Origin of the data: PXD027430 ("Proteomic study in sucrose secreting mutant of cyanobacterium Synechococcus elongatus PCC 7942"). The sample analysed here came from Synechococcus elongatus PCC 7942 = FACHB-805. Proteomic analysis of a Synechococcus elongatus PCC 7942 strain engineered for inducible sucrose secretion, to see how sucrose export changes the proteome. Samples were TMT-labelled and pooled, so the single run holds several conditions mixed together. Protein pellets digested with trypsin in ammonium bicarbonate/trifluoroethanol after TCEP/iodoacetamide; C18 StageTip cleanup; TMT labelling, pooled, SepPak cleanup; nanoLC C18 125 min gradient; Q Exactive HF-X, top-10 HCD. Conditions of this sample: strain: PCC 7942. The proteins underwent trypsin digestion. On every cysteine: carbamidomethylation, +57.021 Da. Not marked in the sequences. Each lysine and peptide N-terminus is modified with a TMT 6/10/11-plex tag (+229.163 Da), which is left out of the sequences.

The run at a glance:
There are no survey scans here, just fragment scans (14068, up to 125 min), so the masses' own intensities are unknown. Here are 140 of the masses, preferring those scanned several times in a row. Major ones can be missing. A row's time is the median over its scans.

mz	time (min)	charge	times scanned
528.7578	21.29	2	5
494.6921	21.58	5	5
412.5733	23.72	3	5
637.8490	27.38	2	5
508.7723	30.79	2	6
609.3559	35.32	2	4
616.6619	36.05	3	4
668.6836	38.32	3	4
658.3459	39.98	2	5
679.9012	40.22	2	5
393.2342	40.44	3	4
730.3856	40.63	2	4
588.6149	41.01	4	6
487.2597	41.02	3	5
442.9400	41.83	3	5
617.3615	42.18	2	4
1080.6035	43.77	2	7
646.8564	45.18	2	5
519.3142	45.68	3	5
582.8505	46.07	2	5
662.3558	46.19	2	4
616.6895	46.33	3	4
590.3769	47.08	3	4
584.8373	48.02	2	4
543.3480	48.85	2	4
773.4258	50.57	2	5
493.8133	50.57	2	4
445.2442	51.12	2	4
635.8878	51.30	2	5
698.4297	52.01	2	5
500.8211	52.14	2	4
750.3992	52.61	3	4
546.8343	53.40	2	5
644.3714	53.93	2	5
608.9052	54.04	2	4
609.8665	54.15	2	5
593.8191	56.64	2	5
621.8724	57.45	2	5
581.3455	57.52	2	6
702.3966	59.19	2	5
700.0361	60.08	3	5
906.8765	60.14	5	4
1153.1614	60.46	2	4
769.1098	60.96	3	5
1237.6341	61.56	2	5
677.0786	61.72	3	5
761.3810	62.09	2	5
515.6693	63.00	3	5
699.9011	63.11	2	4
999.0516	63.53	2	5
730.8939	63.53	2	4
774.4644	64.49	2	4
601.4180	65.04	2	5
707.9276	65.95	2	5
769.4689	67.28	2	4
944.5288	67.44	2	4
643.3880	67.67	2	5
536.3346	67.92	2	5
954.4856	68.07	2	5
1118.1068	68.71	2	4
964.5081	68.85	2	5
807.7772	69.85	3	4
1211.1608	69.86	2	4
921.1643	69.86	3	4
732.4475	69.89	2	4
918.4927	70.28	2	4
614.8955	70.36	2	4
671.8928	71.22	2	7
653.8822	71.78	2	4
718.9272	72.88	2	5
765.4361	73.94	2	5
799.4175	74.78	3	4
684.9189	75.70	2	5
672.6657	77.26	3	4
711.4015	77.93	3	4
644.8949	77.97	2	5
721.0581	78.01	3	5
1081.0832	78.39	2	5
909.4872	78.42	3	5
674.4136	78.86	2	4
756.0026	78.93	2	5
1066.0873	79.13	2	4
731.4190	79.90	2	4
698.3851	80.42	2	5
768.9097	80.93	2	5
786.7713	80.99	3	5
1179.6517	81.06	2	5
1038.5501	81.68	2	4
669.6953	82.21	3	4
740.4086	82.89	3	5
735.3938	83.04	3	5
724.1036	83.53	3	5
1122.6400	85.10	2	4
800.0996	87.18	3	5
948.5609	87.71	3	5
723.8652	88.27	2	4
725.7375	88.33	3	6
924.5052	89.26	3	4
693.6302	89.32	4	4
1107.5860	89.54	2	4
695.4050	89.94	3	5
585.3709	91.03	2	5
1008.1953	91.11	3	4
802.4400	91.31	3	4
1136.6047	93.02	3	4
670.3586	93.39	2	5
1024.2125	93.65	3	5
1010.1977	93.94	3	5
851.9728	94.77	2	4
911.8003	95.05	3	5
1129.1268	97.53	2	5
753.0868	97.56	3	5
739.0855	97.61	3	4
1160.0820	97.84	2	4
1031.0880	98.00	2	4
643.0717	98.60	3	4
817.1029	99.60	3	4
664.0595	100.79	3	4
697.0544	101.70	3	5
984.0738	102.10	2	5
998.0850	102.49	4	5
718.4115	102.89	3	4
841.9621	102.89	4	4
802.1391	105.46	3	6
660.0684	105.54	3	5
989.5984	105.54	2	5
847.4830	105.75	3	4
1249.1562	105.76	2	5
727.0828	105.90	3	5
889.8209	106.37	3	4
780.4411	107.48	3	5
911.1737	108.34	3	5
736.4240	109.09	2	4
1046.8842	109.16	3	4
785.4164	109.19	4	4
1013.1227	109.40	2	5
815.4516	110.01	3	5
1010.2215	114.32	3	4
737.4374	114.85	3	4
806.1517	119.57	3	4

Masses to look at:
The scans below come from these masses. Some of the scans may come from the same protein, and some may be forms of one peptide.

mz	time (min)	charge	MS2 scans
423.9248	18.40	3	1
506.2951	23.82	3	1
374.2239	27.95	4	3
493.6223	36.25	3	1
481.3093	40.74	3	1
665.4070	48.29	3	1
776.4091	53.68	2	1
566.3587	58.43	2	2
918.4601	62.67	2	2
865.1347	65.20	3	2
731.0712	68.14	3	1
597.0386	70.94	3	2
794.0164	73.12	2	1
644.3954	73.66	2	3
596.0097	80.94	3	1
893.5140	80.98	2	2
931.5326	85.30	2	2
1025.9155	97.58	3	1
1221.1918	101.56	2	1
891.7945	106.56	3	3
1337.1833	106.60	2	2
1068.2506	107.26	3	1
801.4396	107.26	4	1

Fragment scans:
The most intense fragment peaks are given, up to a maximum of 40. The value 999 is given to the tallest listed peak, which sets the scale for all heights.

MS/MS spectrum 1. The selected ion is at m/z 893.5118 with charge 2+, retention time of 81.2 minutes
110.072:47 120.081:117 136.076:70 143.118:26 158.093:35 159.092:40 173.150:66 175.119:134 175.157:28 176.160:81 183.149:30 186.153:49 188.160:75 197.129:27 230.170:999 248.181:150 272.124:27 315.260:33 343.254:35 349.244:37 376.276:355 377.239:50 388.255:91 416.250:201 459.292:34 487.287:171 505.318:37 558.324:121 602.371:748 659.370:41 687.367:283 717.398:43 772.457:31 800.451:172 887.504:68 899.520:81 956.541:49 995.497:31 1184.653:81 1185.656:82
Peptide: WAAELVGLDPEK - 99%
From: Signal peptide peptidase A. Serine peptidase. MEROPS family S49 (Synpcc7942_1916, Q31LX3)
Assigned peaks:
y1: 376.276
y2: 505.318
y3: 602.371
y4: 717.398
y6: 887.504
b1: 416.250
b2: 487.287
b3: 558.324
b4: 687.367
b5: 800.451
b6: 899.520
b7: 956.541
b9: 1184.653
a1: 388.255
a2: 459.292
a4: 659.370
a5: 772.457
internal AAE: 272.124
imm. W: 159.092
cleaved tag: 230.170
b9 M+1: 1185.656

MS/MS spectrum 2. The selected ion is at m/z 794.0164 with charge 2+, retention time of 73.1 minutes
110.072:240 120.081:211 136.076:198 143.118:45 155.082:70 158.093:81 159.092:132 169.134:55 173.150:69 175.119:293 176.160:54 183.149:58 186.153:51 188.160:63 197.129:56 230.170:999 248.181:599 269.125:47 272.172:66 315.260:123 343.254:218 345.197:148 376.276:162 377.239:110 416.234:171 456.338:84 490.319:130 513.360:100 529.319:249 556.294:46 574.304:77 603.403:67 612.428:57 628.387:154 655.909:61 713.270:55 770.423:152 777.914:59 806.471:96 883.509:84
Peptide: LLGVSATLINK - 99%
From: Uncharacterized protein (Synpcc7942_0013, Q31SC4)
Assigned peaks:
y1: 376.276
y2: 490.319
y3: 603.403
b1: 343.254
b2: 456.338
b3: 513.360
b4: 612.428
a1: 315.260
cleaved tag: 230.170

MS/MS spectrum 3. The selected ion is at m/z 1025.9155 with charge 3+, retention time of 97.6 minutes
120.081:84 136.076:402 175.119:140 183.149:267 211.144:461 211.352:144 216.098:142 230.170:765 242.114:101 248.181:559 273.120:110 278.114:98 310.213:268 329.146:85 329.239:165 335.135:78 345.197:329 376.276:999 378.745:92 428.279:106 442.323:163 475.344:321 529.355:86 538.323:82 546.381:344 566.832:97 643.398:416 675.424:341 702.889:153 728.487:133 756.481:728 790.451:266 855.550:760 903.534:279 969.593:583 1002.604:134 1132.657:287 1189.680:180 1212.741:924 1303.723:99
Peptide: VLSNLVNYGNTSSATIPLVLDEAVK - 99%
From: Beta-ketoacyl-[acyl-carrier-protein] synthase III (fabH, Q31N84)
Assigned peaks:
y1: 376.276
y2: 475.344
y3: 546.381
y4: 675.424
y5: 790.451
y6: 903.534
y7: 1002.604
y9: 1212.741
b1: 329.239
b2: 442.323
b3: 529.355
b4: 643.398
b5: 756.481
b6: 855.550
b7: 969.593
b8: 1132.657
b9: 1189.680
b10: 1303.723
a5: 728.487
internal IP-28: 183.149
internal IP: 211.144
internal NT: 216.098
internal GNT: 273.120
internal NY: 278.114
internal PLV: 310.213
internal NYG: 335.135
internal PLVLD: 538.323
imm. Y: 136.076
cleaved tag: 230.170

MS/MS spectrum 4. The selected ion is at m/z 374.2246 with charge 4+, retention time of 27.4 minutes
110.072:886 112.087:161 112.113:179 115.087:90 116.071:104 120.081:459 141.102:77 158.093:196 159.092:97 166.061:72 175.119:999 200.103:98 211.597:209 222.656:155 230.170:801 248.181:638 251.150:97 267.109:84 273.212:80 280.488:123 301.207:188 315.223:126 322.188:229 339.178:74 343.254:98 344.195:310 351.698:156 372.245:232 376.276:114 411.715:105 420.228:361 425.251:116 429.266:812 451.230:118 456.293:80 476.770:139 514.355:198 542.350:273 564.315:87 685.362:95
Peptide: AAGLLHEELRR - 99%
From: Methylenetetrahydrofolate--tRNA-(uracil-5-)-methyltransferase TrmFO (trmFO, Q31NM4)
Assigned peaks:
y1: 175.119
y3^2: 222.656
y5^2: 351.698
y6^2: 420.228
y6^3: 280.488
y7^2: 476.770
b1: 301.207
b2: 372.245
b3: 429.266
b4: 542.350
y1-17: 158.093
y5-17: 685.362
y6-17^2: 411.715
a1: 273.212
a4: 514.355
internal LH: 251.150
internal HE: 267.109
imm. H: 110.072
imm. R-17: 112.087
cleaved tag: 230.170

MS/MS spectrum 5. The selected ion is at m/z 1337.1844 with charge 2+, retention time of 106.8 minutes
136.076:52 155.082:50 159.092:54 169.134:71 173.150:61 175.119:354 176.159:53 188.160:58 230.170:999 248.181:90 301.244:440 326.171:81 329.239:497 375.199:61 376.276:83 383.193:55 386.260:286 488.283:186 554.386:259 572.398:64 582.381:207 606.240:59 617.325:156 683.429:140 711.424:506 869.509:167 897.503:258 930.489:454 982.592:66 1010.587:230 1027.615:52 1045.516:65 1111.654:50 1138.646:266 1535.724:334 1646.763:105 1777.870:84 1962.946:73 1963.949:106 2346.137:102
Peptide: VGPVEWLQPYTEDALEELAER - 99%
From: Ferrochelatase (hemH, Q31S00)
Assigned peaks:
y1: 175.119
y3: 375.199
y4: 488.283
y5: 617.325
y8: 930.489
y9: 1045.516
y13: 1535.724
y16: 1962.946
b1: 329.239
b2: 386.260
b4: 582.381
b5: 711.424
b6: 897.503
b7: 1010.587
b8: 1138.646
y14-17: 1646.763
a1: 301.244
a4: 554.386
a5: 683.429
a6: 869.509
a7: 982.592
internal GP: 155.082
internal PVE: 326.171
internal GPVE: 383.193
internal PYTED: 606.240
imm. Y: 136.076
imm. W: 159.092
cleaved tag: 230.170
y16 M+1: 1963.949

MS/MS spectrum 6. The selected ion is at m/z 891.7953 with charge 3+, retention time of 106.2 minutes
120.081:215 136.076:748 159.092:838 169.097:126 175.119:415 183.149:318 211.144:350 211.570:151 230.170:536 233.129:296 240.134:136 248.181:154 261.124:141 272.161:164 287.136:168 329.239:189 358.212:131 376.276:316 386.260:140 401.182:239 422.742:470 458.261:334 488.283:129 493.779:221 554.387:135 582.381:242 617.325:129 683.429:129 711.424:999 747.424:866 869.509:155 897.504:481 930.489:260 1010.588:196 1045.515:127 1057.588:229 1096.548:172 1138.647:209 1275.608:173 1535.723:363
Same neutral mass as scan 5, in a different charge state. The peaks in common include that scan's b7, b8, y1, y4, y5, y8, y9 and y13.
Peptide: VGPVEWLQPYTEDALEELAER - 99%
From: Ferrochelatase (hemH, Q31S00)
Assigned peaks:
y1: 175.119
y4: 488.283
y5: 617.325
y8: 930.489
y9: 1045.515
y11: 1275.608
y13: 1535.723
b1: 329.239
b2: 386.260
b4: 582.381
b5: 711.424
b6: 897.504
b7: 1010.588
b8: 1138.647
y2-17: 287.136
a4: 554.387
a5: 683.429
a6: 869.509
internal PY-28: 233.129
internal PY: 261.124
imm. Y: 136.076
imm. W: 159.092
cleaved tag: 230.170

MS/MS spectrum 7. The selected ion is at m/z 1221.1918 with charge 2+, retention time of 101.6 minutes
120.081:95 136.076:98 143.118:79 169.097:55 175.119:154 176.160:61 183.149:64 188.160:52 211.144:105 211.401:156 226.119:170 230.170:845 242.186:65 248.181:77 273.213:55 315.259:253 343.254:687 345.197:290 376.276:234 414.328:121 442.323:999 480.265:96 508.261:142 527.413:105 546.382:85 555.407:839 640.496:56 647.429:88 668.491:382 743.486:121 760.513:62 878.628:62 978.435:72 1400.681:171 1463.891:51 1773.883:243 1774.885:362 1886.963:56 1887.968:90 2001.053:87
Peptide: LVILPLYPQFSISTSGSSFR - 90%
From: Ferrochelatase (hemH, Q31S00)
Assigned peaks:
y1: 175.119
y13: 1400.681
y16: 1773.883
y17: 1886.963
b1: 343.254
b2: 442.323
b3: 555.407
b4: 668.491
b6: 878.628
a1: 315.259
a2: 414.328
a3: 527.413
a4: 640.496
internal LP-28: 183.149
internal LP: 211.144
internal PQ: 226.119
imm. F: 120.081
imm. Y: 136.076
cleaved tag: 230.170
y16 M+1: 1774.885
y17 M+1: 1887.968

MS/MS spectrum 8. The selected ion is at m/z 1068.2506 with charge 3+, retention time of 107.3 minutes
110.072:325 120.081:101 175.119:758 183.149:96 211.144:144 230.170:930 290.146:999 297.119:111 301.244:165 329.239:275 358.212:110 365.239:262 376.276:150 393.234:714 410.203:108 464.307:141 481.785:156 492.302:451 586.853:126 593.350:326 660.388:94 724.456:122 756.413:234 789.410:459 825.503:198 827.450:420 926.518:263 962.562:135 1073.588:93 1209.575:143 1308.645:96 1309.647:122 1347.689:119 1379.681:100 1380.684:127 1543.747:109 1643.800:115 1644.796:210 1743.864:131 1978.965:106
Peptide: VPALNTHPLFIQDLSDLVEQTLEQPR - 90%
From: Ferrochelatase (hemH, Q31S00)
Assigned peaks:
y1: 175.119
b1: 329.239
b5: 724.456
b6: 825.503
b7: 962.562
b7^2: 481.785
b9^2: 586.853
b10^2: 660.388
a1: 301.244
internal PLF: 358.212
imm. H: 110.072
imm. F: 120.081
cleaved tag: 230.170
Another precursor seems to contribute: YVTYAVFTGDASILDDR (2+), giving y2 290.146, b2 492.302, b3 593.350, b4 756.413, y7 789.410, b5 827.450, b6 926.518, b7 1073.588, y11 1209.575, y12 1308.645, y13 1379.681, y15 1643.800

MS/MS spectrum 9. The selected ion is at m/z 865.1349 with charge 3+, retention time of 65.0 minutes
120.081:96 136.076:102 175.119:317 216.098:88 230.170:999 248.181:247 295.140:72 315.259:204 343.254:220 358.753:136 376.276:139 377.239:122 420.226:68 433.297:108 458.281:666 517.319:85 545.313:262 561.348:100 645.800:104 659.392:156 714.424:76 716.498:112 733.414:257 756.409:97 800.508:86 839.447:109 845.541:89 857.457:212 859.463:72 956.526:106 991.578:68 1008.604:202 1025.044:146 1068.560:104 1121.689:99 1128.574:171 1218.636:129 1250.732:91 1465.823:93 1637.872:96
Peptide: IDSPGGTVGDSQEIYEALKR - 99%
From: Signal peptide peptidase A. Serine peptidase. MEROPS family S49 (Synpcc7942_1916, Q31LX3)
Assigned peaks:
y1: 175.119
y4: 716.498
y4^2: 358.753
y5: 845.541
y6: 1008.604
y7: 1121.689
y7^2: 561.348
y8: 1250.732
y10: 1465.823
y10^2: 733.414
y12: 1637.872
y17^2: 1025.044
y18^2: 1068.560
b1: 343.254
b2: 458.281
b3: 545.313
b6: 756.409
b7: 857.457
b8: 956.526
b10: 1128.574
y6-17: 991.578
b7-18: 839.447
a1: 315.259
a3: 517.319
p-17^3: 859.463
internal SQ: 216.098
imm. Y: 136.076
cleaved tag: 230.170

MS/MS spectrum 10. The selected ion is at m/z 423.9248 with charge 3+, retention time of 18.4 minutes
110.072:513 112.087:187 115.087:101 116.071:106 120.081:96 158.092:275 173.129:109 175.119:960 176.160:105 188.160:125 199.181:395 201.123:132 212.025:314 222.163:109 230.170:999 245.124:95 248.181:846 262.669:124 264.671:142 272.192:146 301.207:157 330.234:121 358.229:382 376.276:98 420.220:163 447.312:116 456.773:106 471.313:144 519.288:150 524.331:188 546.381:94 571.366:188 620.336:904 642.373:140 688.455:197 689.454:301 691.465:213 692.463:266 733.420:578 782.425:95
Peptide: QIGGGSPLRR - 90%
From: Ferrochelatase (hemH, Q31S00)
Assigned peaks:
y1: 175.119
y9^2: 456.773
b1: 358.229
b2: 471.313
b5: 642.373
y1-17: 158.092
y4-17: 524.331
y4-17^2: 262.669
y8-17: 782.425
a1: 330.234
imm. R-17: 112.087
cleaved tag: 230.170

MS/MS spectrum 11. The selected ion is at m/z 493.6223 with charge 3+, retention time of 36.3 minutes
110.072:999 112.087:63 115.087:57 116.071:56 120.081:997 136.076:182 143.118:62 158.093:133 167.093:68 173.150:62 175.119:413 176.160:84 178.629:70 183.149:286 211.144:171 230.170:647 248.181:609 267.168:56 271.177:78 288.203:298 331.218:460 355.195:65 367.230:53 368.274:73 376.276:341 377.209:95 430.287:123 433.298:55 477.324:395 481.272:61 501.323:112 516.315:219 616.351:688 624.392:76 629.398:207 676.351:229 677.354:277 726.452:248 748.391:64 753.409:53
Peptide: TVADHPLVEIR - 99%
From: Methylenetetrahydrofolate--tRNA-(uracil-5-)-methyltransferase TrmFO (trmFO, Q31NM4)
Assigned peaks:
y1: 175.119
y2: 288.203
y4: 516.315
y5: 629.398
y6: 726.452
b1: 331.218
b2: 430.287
b3: 501.323
b4: 616.351
b5: 753.409
b5^2: 377.209
y1-17: 158.093
y2-17: 271.177
internal PL-28: 183.149
internal PL: 211.144
imm. H: 110.072
imm. R-17: 112.087
cleaved tag: 230.170

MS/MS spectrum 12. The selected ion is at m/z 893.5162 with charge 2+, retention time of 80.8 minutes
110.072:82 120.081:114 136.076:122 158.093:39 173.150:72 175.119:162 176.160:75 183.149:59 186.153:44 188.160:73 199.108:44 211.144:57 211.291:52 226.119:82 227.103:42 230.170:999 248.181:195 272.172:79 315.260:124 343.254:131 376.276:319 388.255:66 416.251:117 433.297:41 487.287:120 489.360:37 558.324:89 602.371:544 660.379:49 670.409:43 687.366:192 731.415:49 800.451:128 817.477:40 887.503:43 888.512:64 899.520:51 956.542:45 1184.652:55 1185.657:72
Same precursor as scan 1 and at about the same time. Shared peaks include that scan's b4, b5, b6, b7, b9, y1, y3 and y6.
Peptide: WAAELVGLDPEK - 90%
From: Signal peptide peptidase A. Serine peptidase. MEROPS family S49 (Synpcc7942_1916, Q31LX3)
Assigned peaks:
y1: 376.276
y3: 602.371
y6: 887.503
b1: 416.251
b2: 487.287
b3: 558.324
b4: 687.366
b5: 800.451
b6: 899.520
b7: 956.542
b9: 1184.652
a1: 388.255
cleaved tag: 230.170
b9 M+1: 1185.657

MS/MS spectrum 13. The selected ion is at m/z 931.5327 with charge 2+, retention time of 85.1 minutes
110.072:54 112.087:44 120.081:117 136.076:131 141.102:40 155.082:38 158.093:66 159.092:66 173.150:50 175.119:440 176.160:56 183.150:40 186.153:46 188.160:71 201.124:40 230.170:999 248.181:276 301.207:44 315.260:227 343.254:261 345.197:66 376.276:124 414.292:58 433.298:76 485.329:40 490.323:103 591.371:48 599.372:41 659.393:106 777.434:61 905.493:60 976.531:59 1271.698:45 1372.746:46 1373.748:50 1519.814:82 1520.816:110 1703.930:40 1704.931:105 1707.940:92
Peptide: IFTGEQALSLGLIDR - 99%
From: Signal peptide peptidase A. Serine peptidase. MEROPS family S49 (Synpcc7942_1916, Q31LX3)
Assigned peaks:
y1: 175.119
y12: 1271.698
y13: 1372.746
y14: 1519.814
b1: 343.254
b2: 490.323
b3: 591.371
b5: 777.434
b6: 905.493
b7: 976.531
y1-17: 158.093
a1: 315.260
imm. R-17: 112.087
imm. F: 120.081
cleaved tag: 230.170
y13 M+1: 1373.748
y14 M+1: 1520.816

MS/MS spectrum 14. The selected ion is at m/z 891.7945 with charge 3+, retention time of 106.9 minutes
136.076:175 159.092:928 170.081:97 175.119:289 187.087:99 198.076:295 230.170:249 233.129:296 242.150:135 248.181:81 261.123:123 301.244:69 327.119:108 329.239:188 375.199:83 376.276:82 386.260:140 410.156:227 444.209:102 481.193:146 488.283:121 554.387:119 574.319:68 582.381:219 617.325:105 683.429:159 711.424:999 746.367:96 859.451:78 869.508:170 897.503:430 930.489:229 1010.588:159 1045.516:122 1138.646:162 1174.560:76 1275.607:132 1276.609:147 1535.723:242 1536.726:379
Same precursor as scan 6. Shared peaks include that scan's b8, y1, y4, y5, y8, y9, y11 and y13.
Peptide: VGPVEWLQPYTEDALEELAER - 99%
From: Ferrochelatase (hemH, Q31S00)
Assigned peaks:
y1: 175.119
y3: 375.199
y4: 488.283
y5: 617.325
y6: 746.367
y7: 859.451
y8: 930.489
y9: 1045.516
y10: 1174.560
y11: 1275.607
y13: 1535.723
b1: 329.239
b2: 386.260
b4: 582.381
b5: 711.424
b6: 897.503
b7: 1010.588
b8: 1138.646
a1: 301.244
a4: 554.387
a5: 683.429
a6: 869.508
internal PY-28: 233.129
internal LQ: 242.150
internal PY: 261.123
imm. Y: 136.076
imm. W: 159.092
cleaved tag: 230.170
y11 M+1: 1276.609
y13 M+1: 1536.726

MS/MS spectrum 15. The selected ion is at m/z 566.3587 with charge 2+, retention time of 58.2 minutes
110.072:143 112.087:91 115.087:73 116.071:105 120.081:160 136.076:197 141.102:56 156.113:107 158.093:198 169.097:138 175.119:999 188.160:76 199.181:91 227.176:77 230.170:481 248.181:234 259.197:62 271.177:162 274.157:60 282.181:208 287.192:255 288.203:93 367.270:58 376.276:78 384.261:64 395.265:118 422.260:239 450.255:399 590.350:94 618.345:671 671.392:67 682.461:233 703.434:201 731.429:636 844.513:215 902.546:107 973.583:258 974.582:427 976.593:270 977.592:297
Peptide: GYPALLLR - 99%
From: Signal peptide peptidase A. Serine peptidase. MEROPS family S49 (Synpcc7942_1916, Q31LX3)
Assigned peaks:
y1: 175.119
y2: 288.203
y6: 682.461
b1: 287.192
b2: 450.255
b4: 618.345
b5: 731.429
b6: 844.513
y1-17: 158.093
y2-17: 271.177
y3-17: 384.261
a1: 259.197
a2: 422.260
a4: 590.350
a5: 703.434
internal PA-28: 141.102
internal PA: 169.097
internal LL-28: 199.181
internal LL: 227.176
internal PAL: 282.181
internal PALL: 395.265
imm. R-17: 112.087
imm. Y: 136.076
cleaved tag: 230.170

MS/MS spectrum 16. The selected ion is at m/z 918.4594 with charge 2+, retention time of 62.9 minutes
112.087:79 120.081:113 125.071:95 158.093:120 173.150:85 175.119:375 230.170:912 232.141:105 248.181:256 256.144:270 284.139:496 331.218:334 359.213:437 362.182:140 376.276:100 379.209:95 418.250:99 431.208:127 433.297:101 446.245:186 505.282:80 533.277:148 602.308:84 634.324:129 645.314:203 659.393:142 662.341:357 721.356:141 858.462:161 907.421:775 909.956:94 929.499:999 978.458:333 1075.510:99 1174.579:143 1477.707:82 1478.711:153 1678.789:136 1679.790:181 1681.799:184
Peptide: ESSTSADAPVPWFGR - 99%
From: Uncharacterized protein (Synpcc7942_0013, Q31SC4)
Assigned peaks:
y1: 175.119
y2: 232.141
y3: 379.209
y5: 662.341
y7: 858.462
y8: 929.499
y14: 1477.707
b1: 359.213
b2: 446.245
b3: 533.277
b4: 634.324
b5: 721.356
b7: 907.421
b8: 978.458
b9: 1075.510
b10: 1174.579
y1-17: 158.093
y3-17: 362.182
y5-17: 645.314
a1: 331.218
a2: 418.250
a3: 505.282
internal PW-28: 256.144
internal PW: 284.139
internal PWF: 431.208
imm. R-17: 112.087
imm. F: 120.081
cleaved tag: 230.170

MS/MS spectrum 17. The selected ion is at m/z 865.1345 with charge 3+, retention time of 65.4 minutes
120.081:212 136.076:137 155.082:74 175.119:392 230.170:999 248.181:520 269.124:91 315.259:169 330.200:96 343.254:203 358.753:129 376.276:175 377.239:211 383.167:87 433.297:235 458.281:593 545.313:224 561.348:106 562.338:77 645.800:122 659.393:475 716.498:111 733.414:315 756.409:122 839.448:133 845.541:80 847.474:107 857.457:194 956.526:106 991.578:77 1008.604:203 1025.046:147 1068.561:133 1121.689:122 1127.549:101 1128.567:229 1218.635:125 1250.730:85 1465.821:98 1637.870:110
The same precursor as scan 9 and at about the same time. The peaks in common include scan 9's y7, y7^2, y8, y10, y10^2, y12, y17^2 and y18^2.
Peptide: IDSPGGTVGDSQEIYEALKR - 99%
From: Signal peptide peptidase A. Serine peptidase. MEROPS family S49 (Synpcc7942_1916, Q31LX3)
Assigned peaks:
y1: 175.119
y4: 716.498
y4^2: 358.753
y5: 845.541
y6: 1008.604
y7: 1121.689
y7^2: 561.348
y8: 1250.730
y10: 1465.821
y10^2: 733.414
y12: 1637.870
y17^2: 1025.046
y18^2: 1068.561
b1: 343.254
b2: 458.281
b3: 545.313
b6: 756.409
b7: 857.457
b8: 956.526
b10: 1128.567
y6-17: 991.578
b7-18: 839.448
a1: 315.259
internal PG: 155.082
imm. Y: 136.076
cleaved tag: 230.170

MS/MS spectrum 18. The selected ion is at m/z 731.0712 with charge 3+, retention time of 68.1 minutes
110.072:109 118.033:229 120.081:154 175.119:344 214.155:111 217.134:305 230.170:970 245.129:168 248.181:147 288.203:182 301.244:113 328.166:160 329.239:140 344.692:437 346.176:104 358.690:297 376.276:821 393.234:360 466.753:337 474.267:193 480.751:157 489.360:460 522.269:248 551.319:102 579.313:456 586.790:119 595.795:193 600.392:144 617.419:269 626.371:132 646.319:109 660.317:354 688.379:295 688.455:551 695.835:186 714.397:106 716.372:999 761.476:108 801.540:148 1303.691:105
Peptide: YWHPFTEEAIAQIK - 99%
From: Ferrochelatase (hemH, Q31S00)
Assigned peaks:
y1: 376.276
y2: 489.360
y3: 617.419
y4: 688.455
y5: 801.540
b1: 393.234
b2: 579.313
b3: 716.372
b3^2: 358.690
b5^2: 480.751
b7^2: 595.795
b8^2: 660.317
b9^2: 695.835
y3-17: 600.392
b6-18^2: 522.269
b7-18^2: 586.790
a2: 551.319
a3: 688.379
internal PF-28: 217.134
internal PF: 245.129
internal PFT-18: 328.166
internal PFT: 346.176
imm. H: 110.072
imm. F: 120.081
cleaved tag: 230.170

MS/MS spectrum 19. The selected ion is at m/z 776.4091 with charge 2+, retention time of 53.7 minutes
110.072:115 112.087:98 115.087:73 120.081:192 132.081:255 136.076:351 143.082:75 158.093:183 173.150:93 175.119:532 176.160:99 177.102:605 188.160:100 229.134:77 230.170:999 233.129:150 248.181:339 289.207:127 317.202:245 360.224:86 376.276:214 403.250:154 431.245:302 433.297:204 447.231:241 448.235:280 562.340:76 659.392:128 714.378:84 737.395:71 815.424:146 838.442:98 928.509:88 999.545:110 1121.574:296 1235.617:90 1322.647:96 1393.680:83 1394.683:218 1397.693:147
Peptide: SNPWTLAYQSR - 99%
From: Ferrochelatase (hemH, Q31S00)
Assigned peaks:
y1: 175.119
y6: 737.395
y7: 838.442
y9: 1121.574
y10: 1235.617
b1: 317.202
b2: 431.245
b4: 714.378
b5: 815.424
b6: 928.509
b7: 999.545
y1-17: 158.093
a1: 289.207
a2: 403.250
imm. R-17: 112.087
imm. Y: 136.076
cleaved tag: 230.170

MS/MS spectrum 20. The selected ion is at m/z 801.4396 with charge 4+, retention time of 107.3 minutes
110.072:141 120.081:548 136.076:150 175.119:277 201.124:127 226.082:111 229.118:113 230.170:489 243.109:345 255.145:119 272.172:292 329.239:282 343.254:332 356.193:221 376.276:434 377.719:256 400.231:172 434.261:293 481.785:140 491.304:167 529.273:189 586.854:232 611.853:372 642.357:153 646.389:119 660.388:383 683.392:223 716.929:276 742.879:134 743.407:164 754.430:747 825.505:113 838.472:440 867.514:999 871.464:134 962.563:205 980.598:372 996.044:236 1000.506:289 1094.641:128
Same neutral mass as scan 8, in a different charge state and at about the same time. The peaks in common include that scan's b1, b6, b7, b7^2, b9^2, b10^2 and y1.
Peptide: VPALNTHPLFIQDLSDLVEQTLEQPR - 99%
From: Ferrochelatase (hemH, Q31S00)
Assigned peaks:
y1: 175.119
y2: 272.172
y3: 400.231
y4: 529.273
y5: 642.357
y6: 743.407
y7: 871.464
y8: 1000.506
b1: 329.239
b6: 825.505
b7: 962.563
b7^2: 481.785
b9^2: 586.854
b10^2: 660.388
b11^2: 716.929
b13^2: 838.472
b16^2: 996.044
y2-17: 255.145
internal LS: 201.124
internal DL: 229.118
imm. H: 110.072
imm. F: 120.081
cleaved tag: 230.170
Another precursor seems to contribute: LPGGEALINQLFT (2+), giving b5 683.392, b6 754.430, b7 867.514, b8 980.598, b9 1094.641

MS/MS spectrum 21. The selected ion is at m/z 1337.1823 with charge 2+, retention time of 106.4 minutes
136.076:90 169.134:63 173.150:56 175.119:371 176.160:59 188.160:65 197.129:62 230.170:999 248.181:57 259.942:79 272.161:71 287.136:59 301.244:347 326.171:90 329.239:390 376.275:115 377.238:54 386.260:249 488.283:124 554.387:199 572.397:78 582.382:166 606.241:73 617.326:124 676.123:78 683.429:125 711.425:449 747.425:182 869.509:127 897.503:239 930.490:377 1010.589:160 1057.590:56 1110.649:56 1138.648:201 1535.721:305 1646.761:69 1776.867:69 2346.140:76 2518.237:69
The same precursor as scan 5 and at about the same time. Recurring here: that scan's b6, b7, b8, y1, y4, y5, y8 and y13.
Peptide: VGPVEWLQPYTEDALEELAER - 99%
From: Ferrochelatase (hemH, Q31S00)
Assigned peaks:
y1: 175.119
y4: 488.283
y5: 617.326
y8: 930.490
y13: 1535.721
y15: 1776.867
b1: 329.239
b2: 386.260
b4: 582.382
b5: 711.425
b6: 897.503
b7: 1010.589
b8: 1138.648
y2-17: 287.136
y14-17: 1646.761
a1: 301.244
a4: 554.387
a5: 683.429
a6: 869.509
a8: 1110.649
internal PV-28: 169.134
internal PV: 197.129
internal PVE: 326.171
internal PYTED: 606.241
imm. Y: 136.076
cleaved tag: 230.170

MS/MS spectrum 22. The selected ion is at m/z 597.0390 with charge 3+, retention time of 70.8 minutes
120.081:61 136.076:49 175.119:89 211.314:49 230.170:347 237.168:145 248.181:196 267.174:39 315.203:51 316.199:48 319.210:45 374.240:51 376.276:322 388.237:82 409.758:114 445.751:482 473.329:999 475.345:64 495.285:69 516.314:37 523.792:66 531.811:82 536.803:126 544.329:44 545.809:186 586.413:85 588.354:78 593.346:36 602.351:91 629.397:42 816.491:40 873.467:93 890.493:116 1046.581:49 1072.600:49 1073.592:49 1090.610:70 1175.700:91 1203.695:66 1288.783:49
Peptide: FRLEDVTLLPK - 99%
From: Ferrochelatase (hemH, Q31S00)
Assigned peaks:
y1: 376.276
y2: 473.329
y2^2: 237.168
y3: 586.413
b2^2: 267.174
b4^2: 388.237
b5: 890.493
b5^2: 445.751
b6^2: 495.285
b7: 1090.610
b7^2: 545.809
b8: 1203.695
b8^2: 602.351
b2-17: 516.314
b3-17: 629.397
b3-17^2: 315.203
b5-17: 873.467
b7-18: 1072.600
b7-17: 1073.592
b7-18^2: 536.803
b8-18^2: 593.346
a8: 1175.700
imm. F: 120.081
cleaved tag: 230.170

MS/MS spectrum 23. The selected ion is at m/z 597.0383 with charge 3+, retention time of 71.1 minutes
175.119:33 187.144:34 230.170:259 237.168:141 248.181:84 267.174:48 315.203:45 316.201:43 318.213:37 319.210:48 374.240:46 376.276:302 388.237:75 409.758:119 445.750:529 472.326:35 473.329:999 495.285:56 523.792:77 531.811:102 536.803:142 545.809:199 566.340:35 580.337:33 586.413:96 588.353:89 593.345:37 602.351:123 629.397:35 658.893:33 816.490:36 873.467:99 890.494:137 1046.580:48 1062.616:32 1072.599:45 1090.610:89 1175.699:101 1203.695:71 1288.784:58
The same precursor as scan 22 and at about the same time. The peaks in common include that scan's b7, b7^2, b8, b8^2, y1, y2, y2^2 and y3.
Peptide: FRLEDVTLLPK - 99%
From: Ferrochelatase (hemH, Q31S00)
Assigned peaks:
y1: 376.276
y2: 473.329
y2^2: 237.168
y3: 586.413
b2^2: 267.174
b4^2: 388.237
b5: 890.494
b5^2: 445.750
b6^2: 495.285
b7: 1090.610
b7^2: 545.809
b8: 1203.695
b8^2: 602.351
b9^2: 658.893
b3-17: 629.397
b3-17^2: 315.203
b5-17: 873.467
b7-18: 1072.599
b7-18^2: 536.803
b8-18^2: 593.345
a7: 1062.616
a8: 1175.699
cleaved tag: 230.170

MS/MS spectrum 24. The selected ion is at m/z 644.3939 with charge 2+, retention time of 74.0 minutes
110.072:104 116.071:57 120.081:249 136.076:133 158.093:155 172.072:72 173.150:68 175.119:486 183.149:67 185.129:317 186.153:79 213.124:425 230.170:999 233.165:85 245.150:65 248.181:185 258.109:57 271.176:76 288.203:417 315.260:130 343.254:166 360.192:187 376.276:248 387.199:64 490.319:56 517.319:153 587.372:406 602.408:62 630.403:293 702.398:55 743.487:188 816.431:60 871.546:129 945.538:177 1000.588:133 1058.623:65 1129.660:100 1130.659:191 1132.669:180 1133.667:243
Peptide: LSSLLQEIR - 99%
From: Uncharacterized protein (Synpcc7942_0013, Q31SC4)
Assigned peaks:
y1: 175.119
y2: 288.203
y8: 945.538
b1: 343.254
b3: 517.319
b4: 630.403
b5: 743.487
b6: 871.546
b7: 1000.588
y1-17: 158.093
y2-17: 271.176
a1: 315.260
a4: 602.408
cleaved tag: 230.170

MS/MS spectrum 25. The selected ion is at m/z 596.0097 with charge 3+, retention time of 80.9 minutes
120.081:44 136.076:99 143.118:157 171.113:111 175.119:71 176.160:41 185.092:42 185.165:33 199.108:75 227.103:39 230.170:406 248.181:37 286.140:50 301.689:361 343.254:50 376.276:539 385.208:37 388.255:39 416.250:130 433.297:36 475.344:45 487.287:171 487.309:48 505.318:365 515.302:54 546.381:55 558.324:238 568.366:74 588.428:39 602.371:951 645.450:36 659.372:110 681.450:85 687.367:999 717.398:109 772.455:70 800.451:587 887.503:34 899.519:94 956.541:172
Same neutral mass as scan 1, in a different charge state and at about the same time. Recurring here: that scan's b5, b6, b7, y1, y2, y3, y4 and y6.
Peptide: WAAELVGLDPEK - 99%
From: Signal peptide peptidase A. Serine peptidase. MEROPS family S49 (Synpcc7942_1916, Q31LX3)
Assigned peaks:
y1: 376.276
y2: 505.318
y3: 602.371
y3^2: 301.689
y4: 717.398
y6: 887.503
b1: 416.250
b2: 487.287
b3: 558.324
b4: 687.367
b5: 800.451
b6: 899.519
b7: 956.541
y2-18: 487.309
a1: 388.255
a4: 659.372
a5: 772.455
internal GL-28: 143.118
internal GL: 171.113
internal PE-28: 199.108
internal PE: 227.103
internal GLD: 286.140
internal AAEL: 385.208
cleaved tag: 230.170

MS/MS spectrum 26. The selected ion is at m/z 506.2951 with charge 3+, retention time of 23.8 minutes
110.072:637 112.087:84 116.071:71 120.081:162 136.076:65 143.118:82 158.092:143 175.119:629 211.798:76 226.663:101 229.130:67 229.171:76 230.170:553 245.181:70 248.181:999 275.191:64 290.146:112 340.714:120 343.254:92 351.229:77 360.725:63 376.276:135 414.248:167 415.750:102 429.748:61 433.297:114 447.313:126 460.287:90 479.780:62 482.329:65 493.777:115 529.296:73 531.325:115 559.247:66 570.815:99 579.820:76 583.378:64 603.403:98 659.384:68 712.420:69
Peptide: RITEEQATALR - 98%
From: Ferrochelatase (hemH, Q31S00)
Assigned peaks:
y1: 175.119
y4: 460.287
y5: 531.325
y6: 659.384
b5^2: 429.748
b6^2: 493.777
b7^2: 529.296
b8^2: 579.820
y1-17: 158.092
b2-17: 482.329
b3-17: 583.378
b4-17: 712.420
b8-18^2: 570.815
imm. R-17: 112.087
cleaved tag: 230.170

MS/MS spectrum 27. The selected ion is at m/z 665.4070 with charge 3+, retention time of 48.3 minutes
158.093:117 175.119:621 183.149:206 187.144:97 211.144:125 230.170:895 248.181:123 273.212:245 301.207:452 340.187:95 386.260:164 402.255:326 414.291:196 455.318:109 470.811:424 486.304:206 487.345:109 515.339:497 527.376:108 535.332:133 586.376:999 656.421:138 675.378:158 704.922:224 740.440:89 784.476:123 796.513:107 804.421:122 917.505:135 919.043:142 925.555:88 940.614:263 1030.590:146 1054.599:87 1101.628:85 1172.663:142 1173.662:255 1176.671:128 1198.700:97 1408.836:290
Peptide: ATLAPIEEPKPLTR - 99%
From: Signal peptide peptidase A. Serine peptidase. MEROPS family S49 (Synpcc7942_1916, Q31LX3)
Assigned peaks:
y1: 175.119
y4: 486.304
y6: 940.614
y6^2: 470.811
y7^2: 535.332
y8: 1198.700
y10: 1408.836
y10^2: 704.922
y11^2: 740.440
b1: 301.207
b2: 402.255
b3: 515.339
b4: 586.376
b6: 796.513
b7: 925.555
b8: 1054.599
y1-17: 158.093
a1: 273.212
a3: 487.345
internal PI-28: 183.149
internal PI: 211.144
internal PIE: 340.187
internal PK: 455.318
cleaved tag: 230.170

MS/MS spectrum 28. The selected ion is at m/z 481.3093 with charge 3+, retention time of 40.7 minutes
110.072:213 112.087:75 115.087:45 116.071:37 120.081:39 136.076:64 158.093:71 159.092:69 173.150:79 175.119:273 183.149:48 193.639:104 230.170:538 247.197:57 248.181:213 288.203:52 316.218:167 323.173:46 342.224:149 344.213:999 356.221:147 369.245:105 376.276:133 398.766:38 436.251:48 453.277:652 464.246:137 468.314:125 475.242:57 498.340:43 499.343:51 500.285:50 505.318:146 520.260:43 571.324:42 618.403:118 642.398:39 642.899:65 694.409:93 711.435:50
Peptide: RVPEILEK - 99%
From: Beta-ketoacyl-[acyl-carrier-protein] synthase III (fabH, Q31N84)
Assigned peaks:
y1: 376.276
y2: 505.318
y3: 618.403
b1^2: 193.639
b4: 711.435
b4^2: 356.221
b2-17: 468.314
b4-17: 694.409
imm. R-17: 112.087
cleaved tag: 230.170

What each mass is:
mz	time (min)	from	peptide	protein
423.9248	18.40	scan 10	QIGGGSPLRR	hemH
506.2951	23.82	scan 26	RITEEQATALR	hemH
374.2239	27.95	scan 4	AAGLLHEELRR	trmFO
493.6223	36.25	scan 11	TVADHPLVEIR	trmFO
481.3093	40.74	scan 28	RVPEILEK	fabH
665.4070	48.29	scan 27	ATLAPIEEPKPLTR	Signal peptide peptidase A. Serine peptidase. MEROPS family S49 (Q31LX3)
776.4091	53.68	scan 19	SNPWTLAYQSR	hemH
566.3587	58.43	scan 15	GYPALLLR	Signal peptide peptidase A. Serine peptidase. MEROPS family S49 (Q31LX3)
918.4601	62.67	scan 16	ESSTSADAPVPWFGR	Uncharacterized protein (Q31SC4)
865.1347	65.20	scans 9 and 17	IDSPGGTVGDSQEIYEALKR	Signal peptide peptidase A. Serine peptidase. MEROPS family S49 (Q31LX3)
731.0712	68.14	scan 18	YWHPFTEEAIAQIK	hemH
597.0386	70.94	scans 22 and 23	FRLEDVTLLPK	hemH
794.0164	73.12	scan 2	LLGVSATLINK	Uncharacterized protein (Q31SC4)
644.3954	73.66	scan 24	LSSLLQEIR	Uncharacterized protein (Q31SC4)
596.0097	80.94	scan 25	WAAELVGLDPEK	Signal peptide peptidase A. Serine peptidase. MEROPS family S49 (Q31LX3)
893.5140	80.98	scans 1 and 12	WAAELVGLDPEK	Signal peptide peptidase A. Serine peptidase. MEROPS family S49 (Q31LX3)
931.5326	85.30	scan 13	IFTGEQALSLGLIDR	Signal peptide peptidase A. Serine peptidase. MEROPS family S49 (Q31LX3)
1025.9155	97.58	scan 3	VLSNLVNYGNTSSATIPLVLDEAVK	fabH
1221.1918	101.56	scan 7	LVILPLYPQFSISTSGSSFR	hemH
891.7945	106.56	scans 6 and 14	VGPVEWLQPYTEDALEELAER	hemH
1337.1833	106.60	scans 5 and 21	VGPVEWLQPYTEDALEELAER	hemH
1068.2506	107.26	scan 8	VPALNTHPLFIQDLSDLVEQTLEQPR	hemH
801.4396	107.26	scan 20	VPALNTHPLFIQDLSDLVEQTLEQPR	hemH

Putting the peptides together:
- Scans 1, 9, 12, 13, 15, 17, 25 and 27: 5 peptides of Signal peptide peptidase A. Serine peptidase. MEROPS family S49 (Synpcc7942_1916, Q31LX3). These scans cover residues 41-68, 190-204 and 214-239 of its 270 residues.
- Scans 2, 16 and 24: 3 peptides of Uncharacterized protein (Synpcc7942_0013, Q31SC4). These scans cover residues 17-25, 53-63 and 136-150 of its 235 residues.
- Scans 3 and 28: 2 peptides of Beta-ketoacyl-[acyl-carrier-protein] synthase III (fabH, Q31N84). These scans cover residues 233-240 and 279-303 of its 335 residues.
- Scans 4 and 11: 2 peptides of Methylenetetrahydrofolate--tRNA-(uracil-5-)-methyltransferase TrmFO (trmFO, Q31NM4). These scans cover residues 67-77 and 111-121 of its 466 residues.
- Scans 5, 6, 7, 8, 10, 14, 18, 19, 20, 21, 22, 23 and 26: 8 peptides of Ferrochelatase (hemH, Q31S00). These scans cover residues 63-82, 100-113, 120-139, 228-259 and 301-337 of its 387 residues.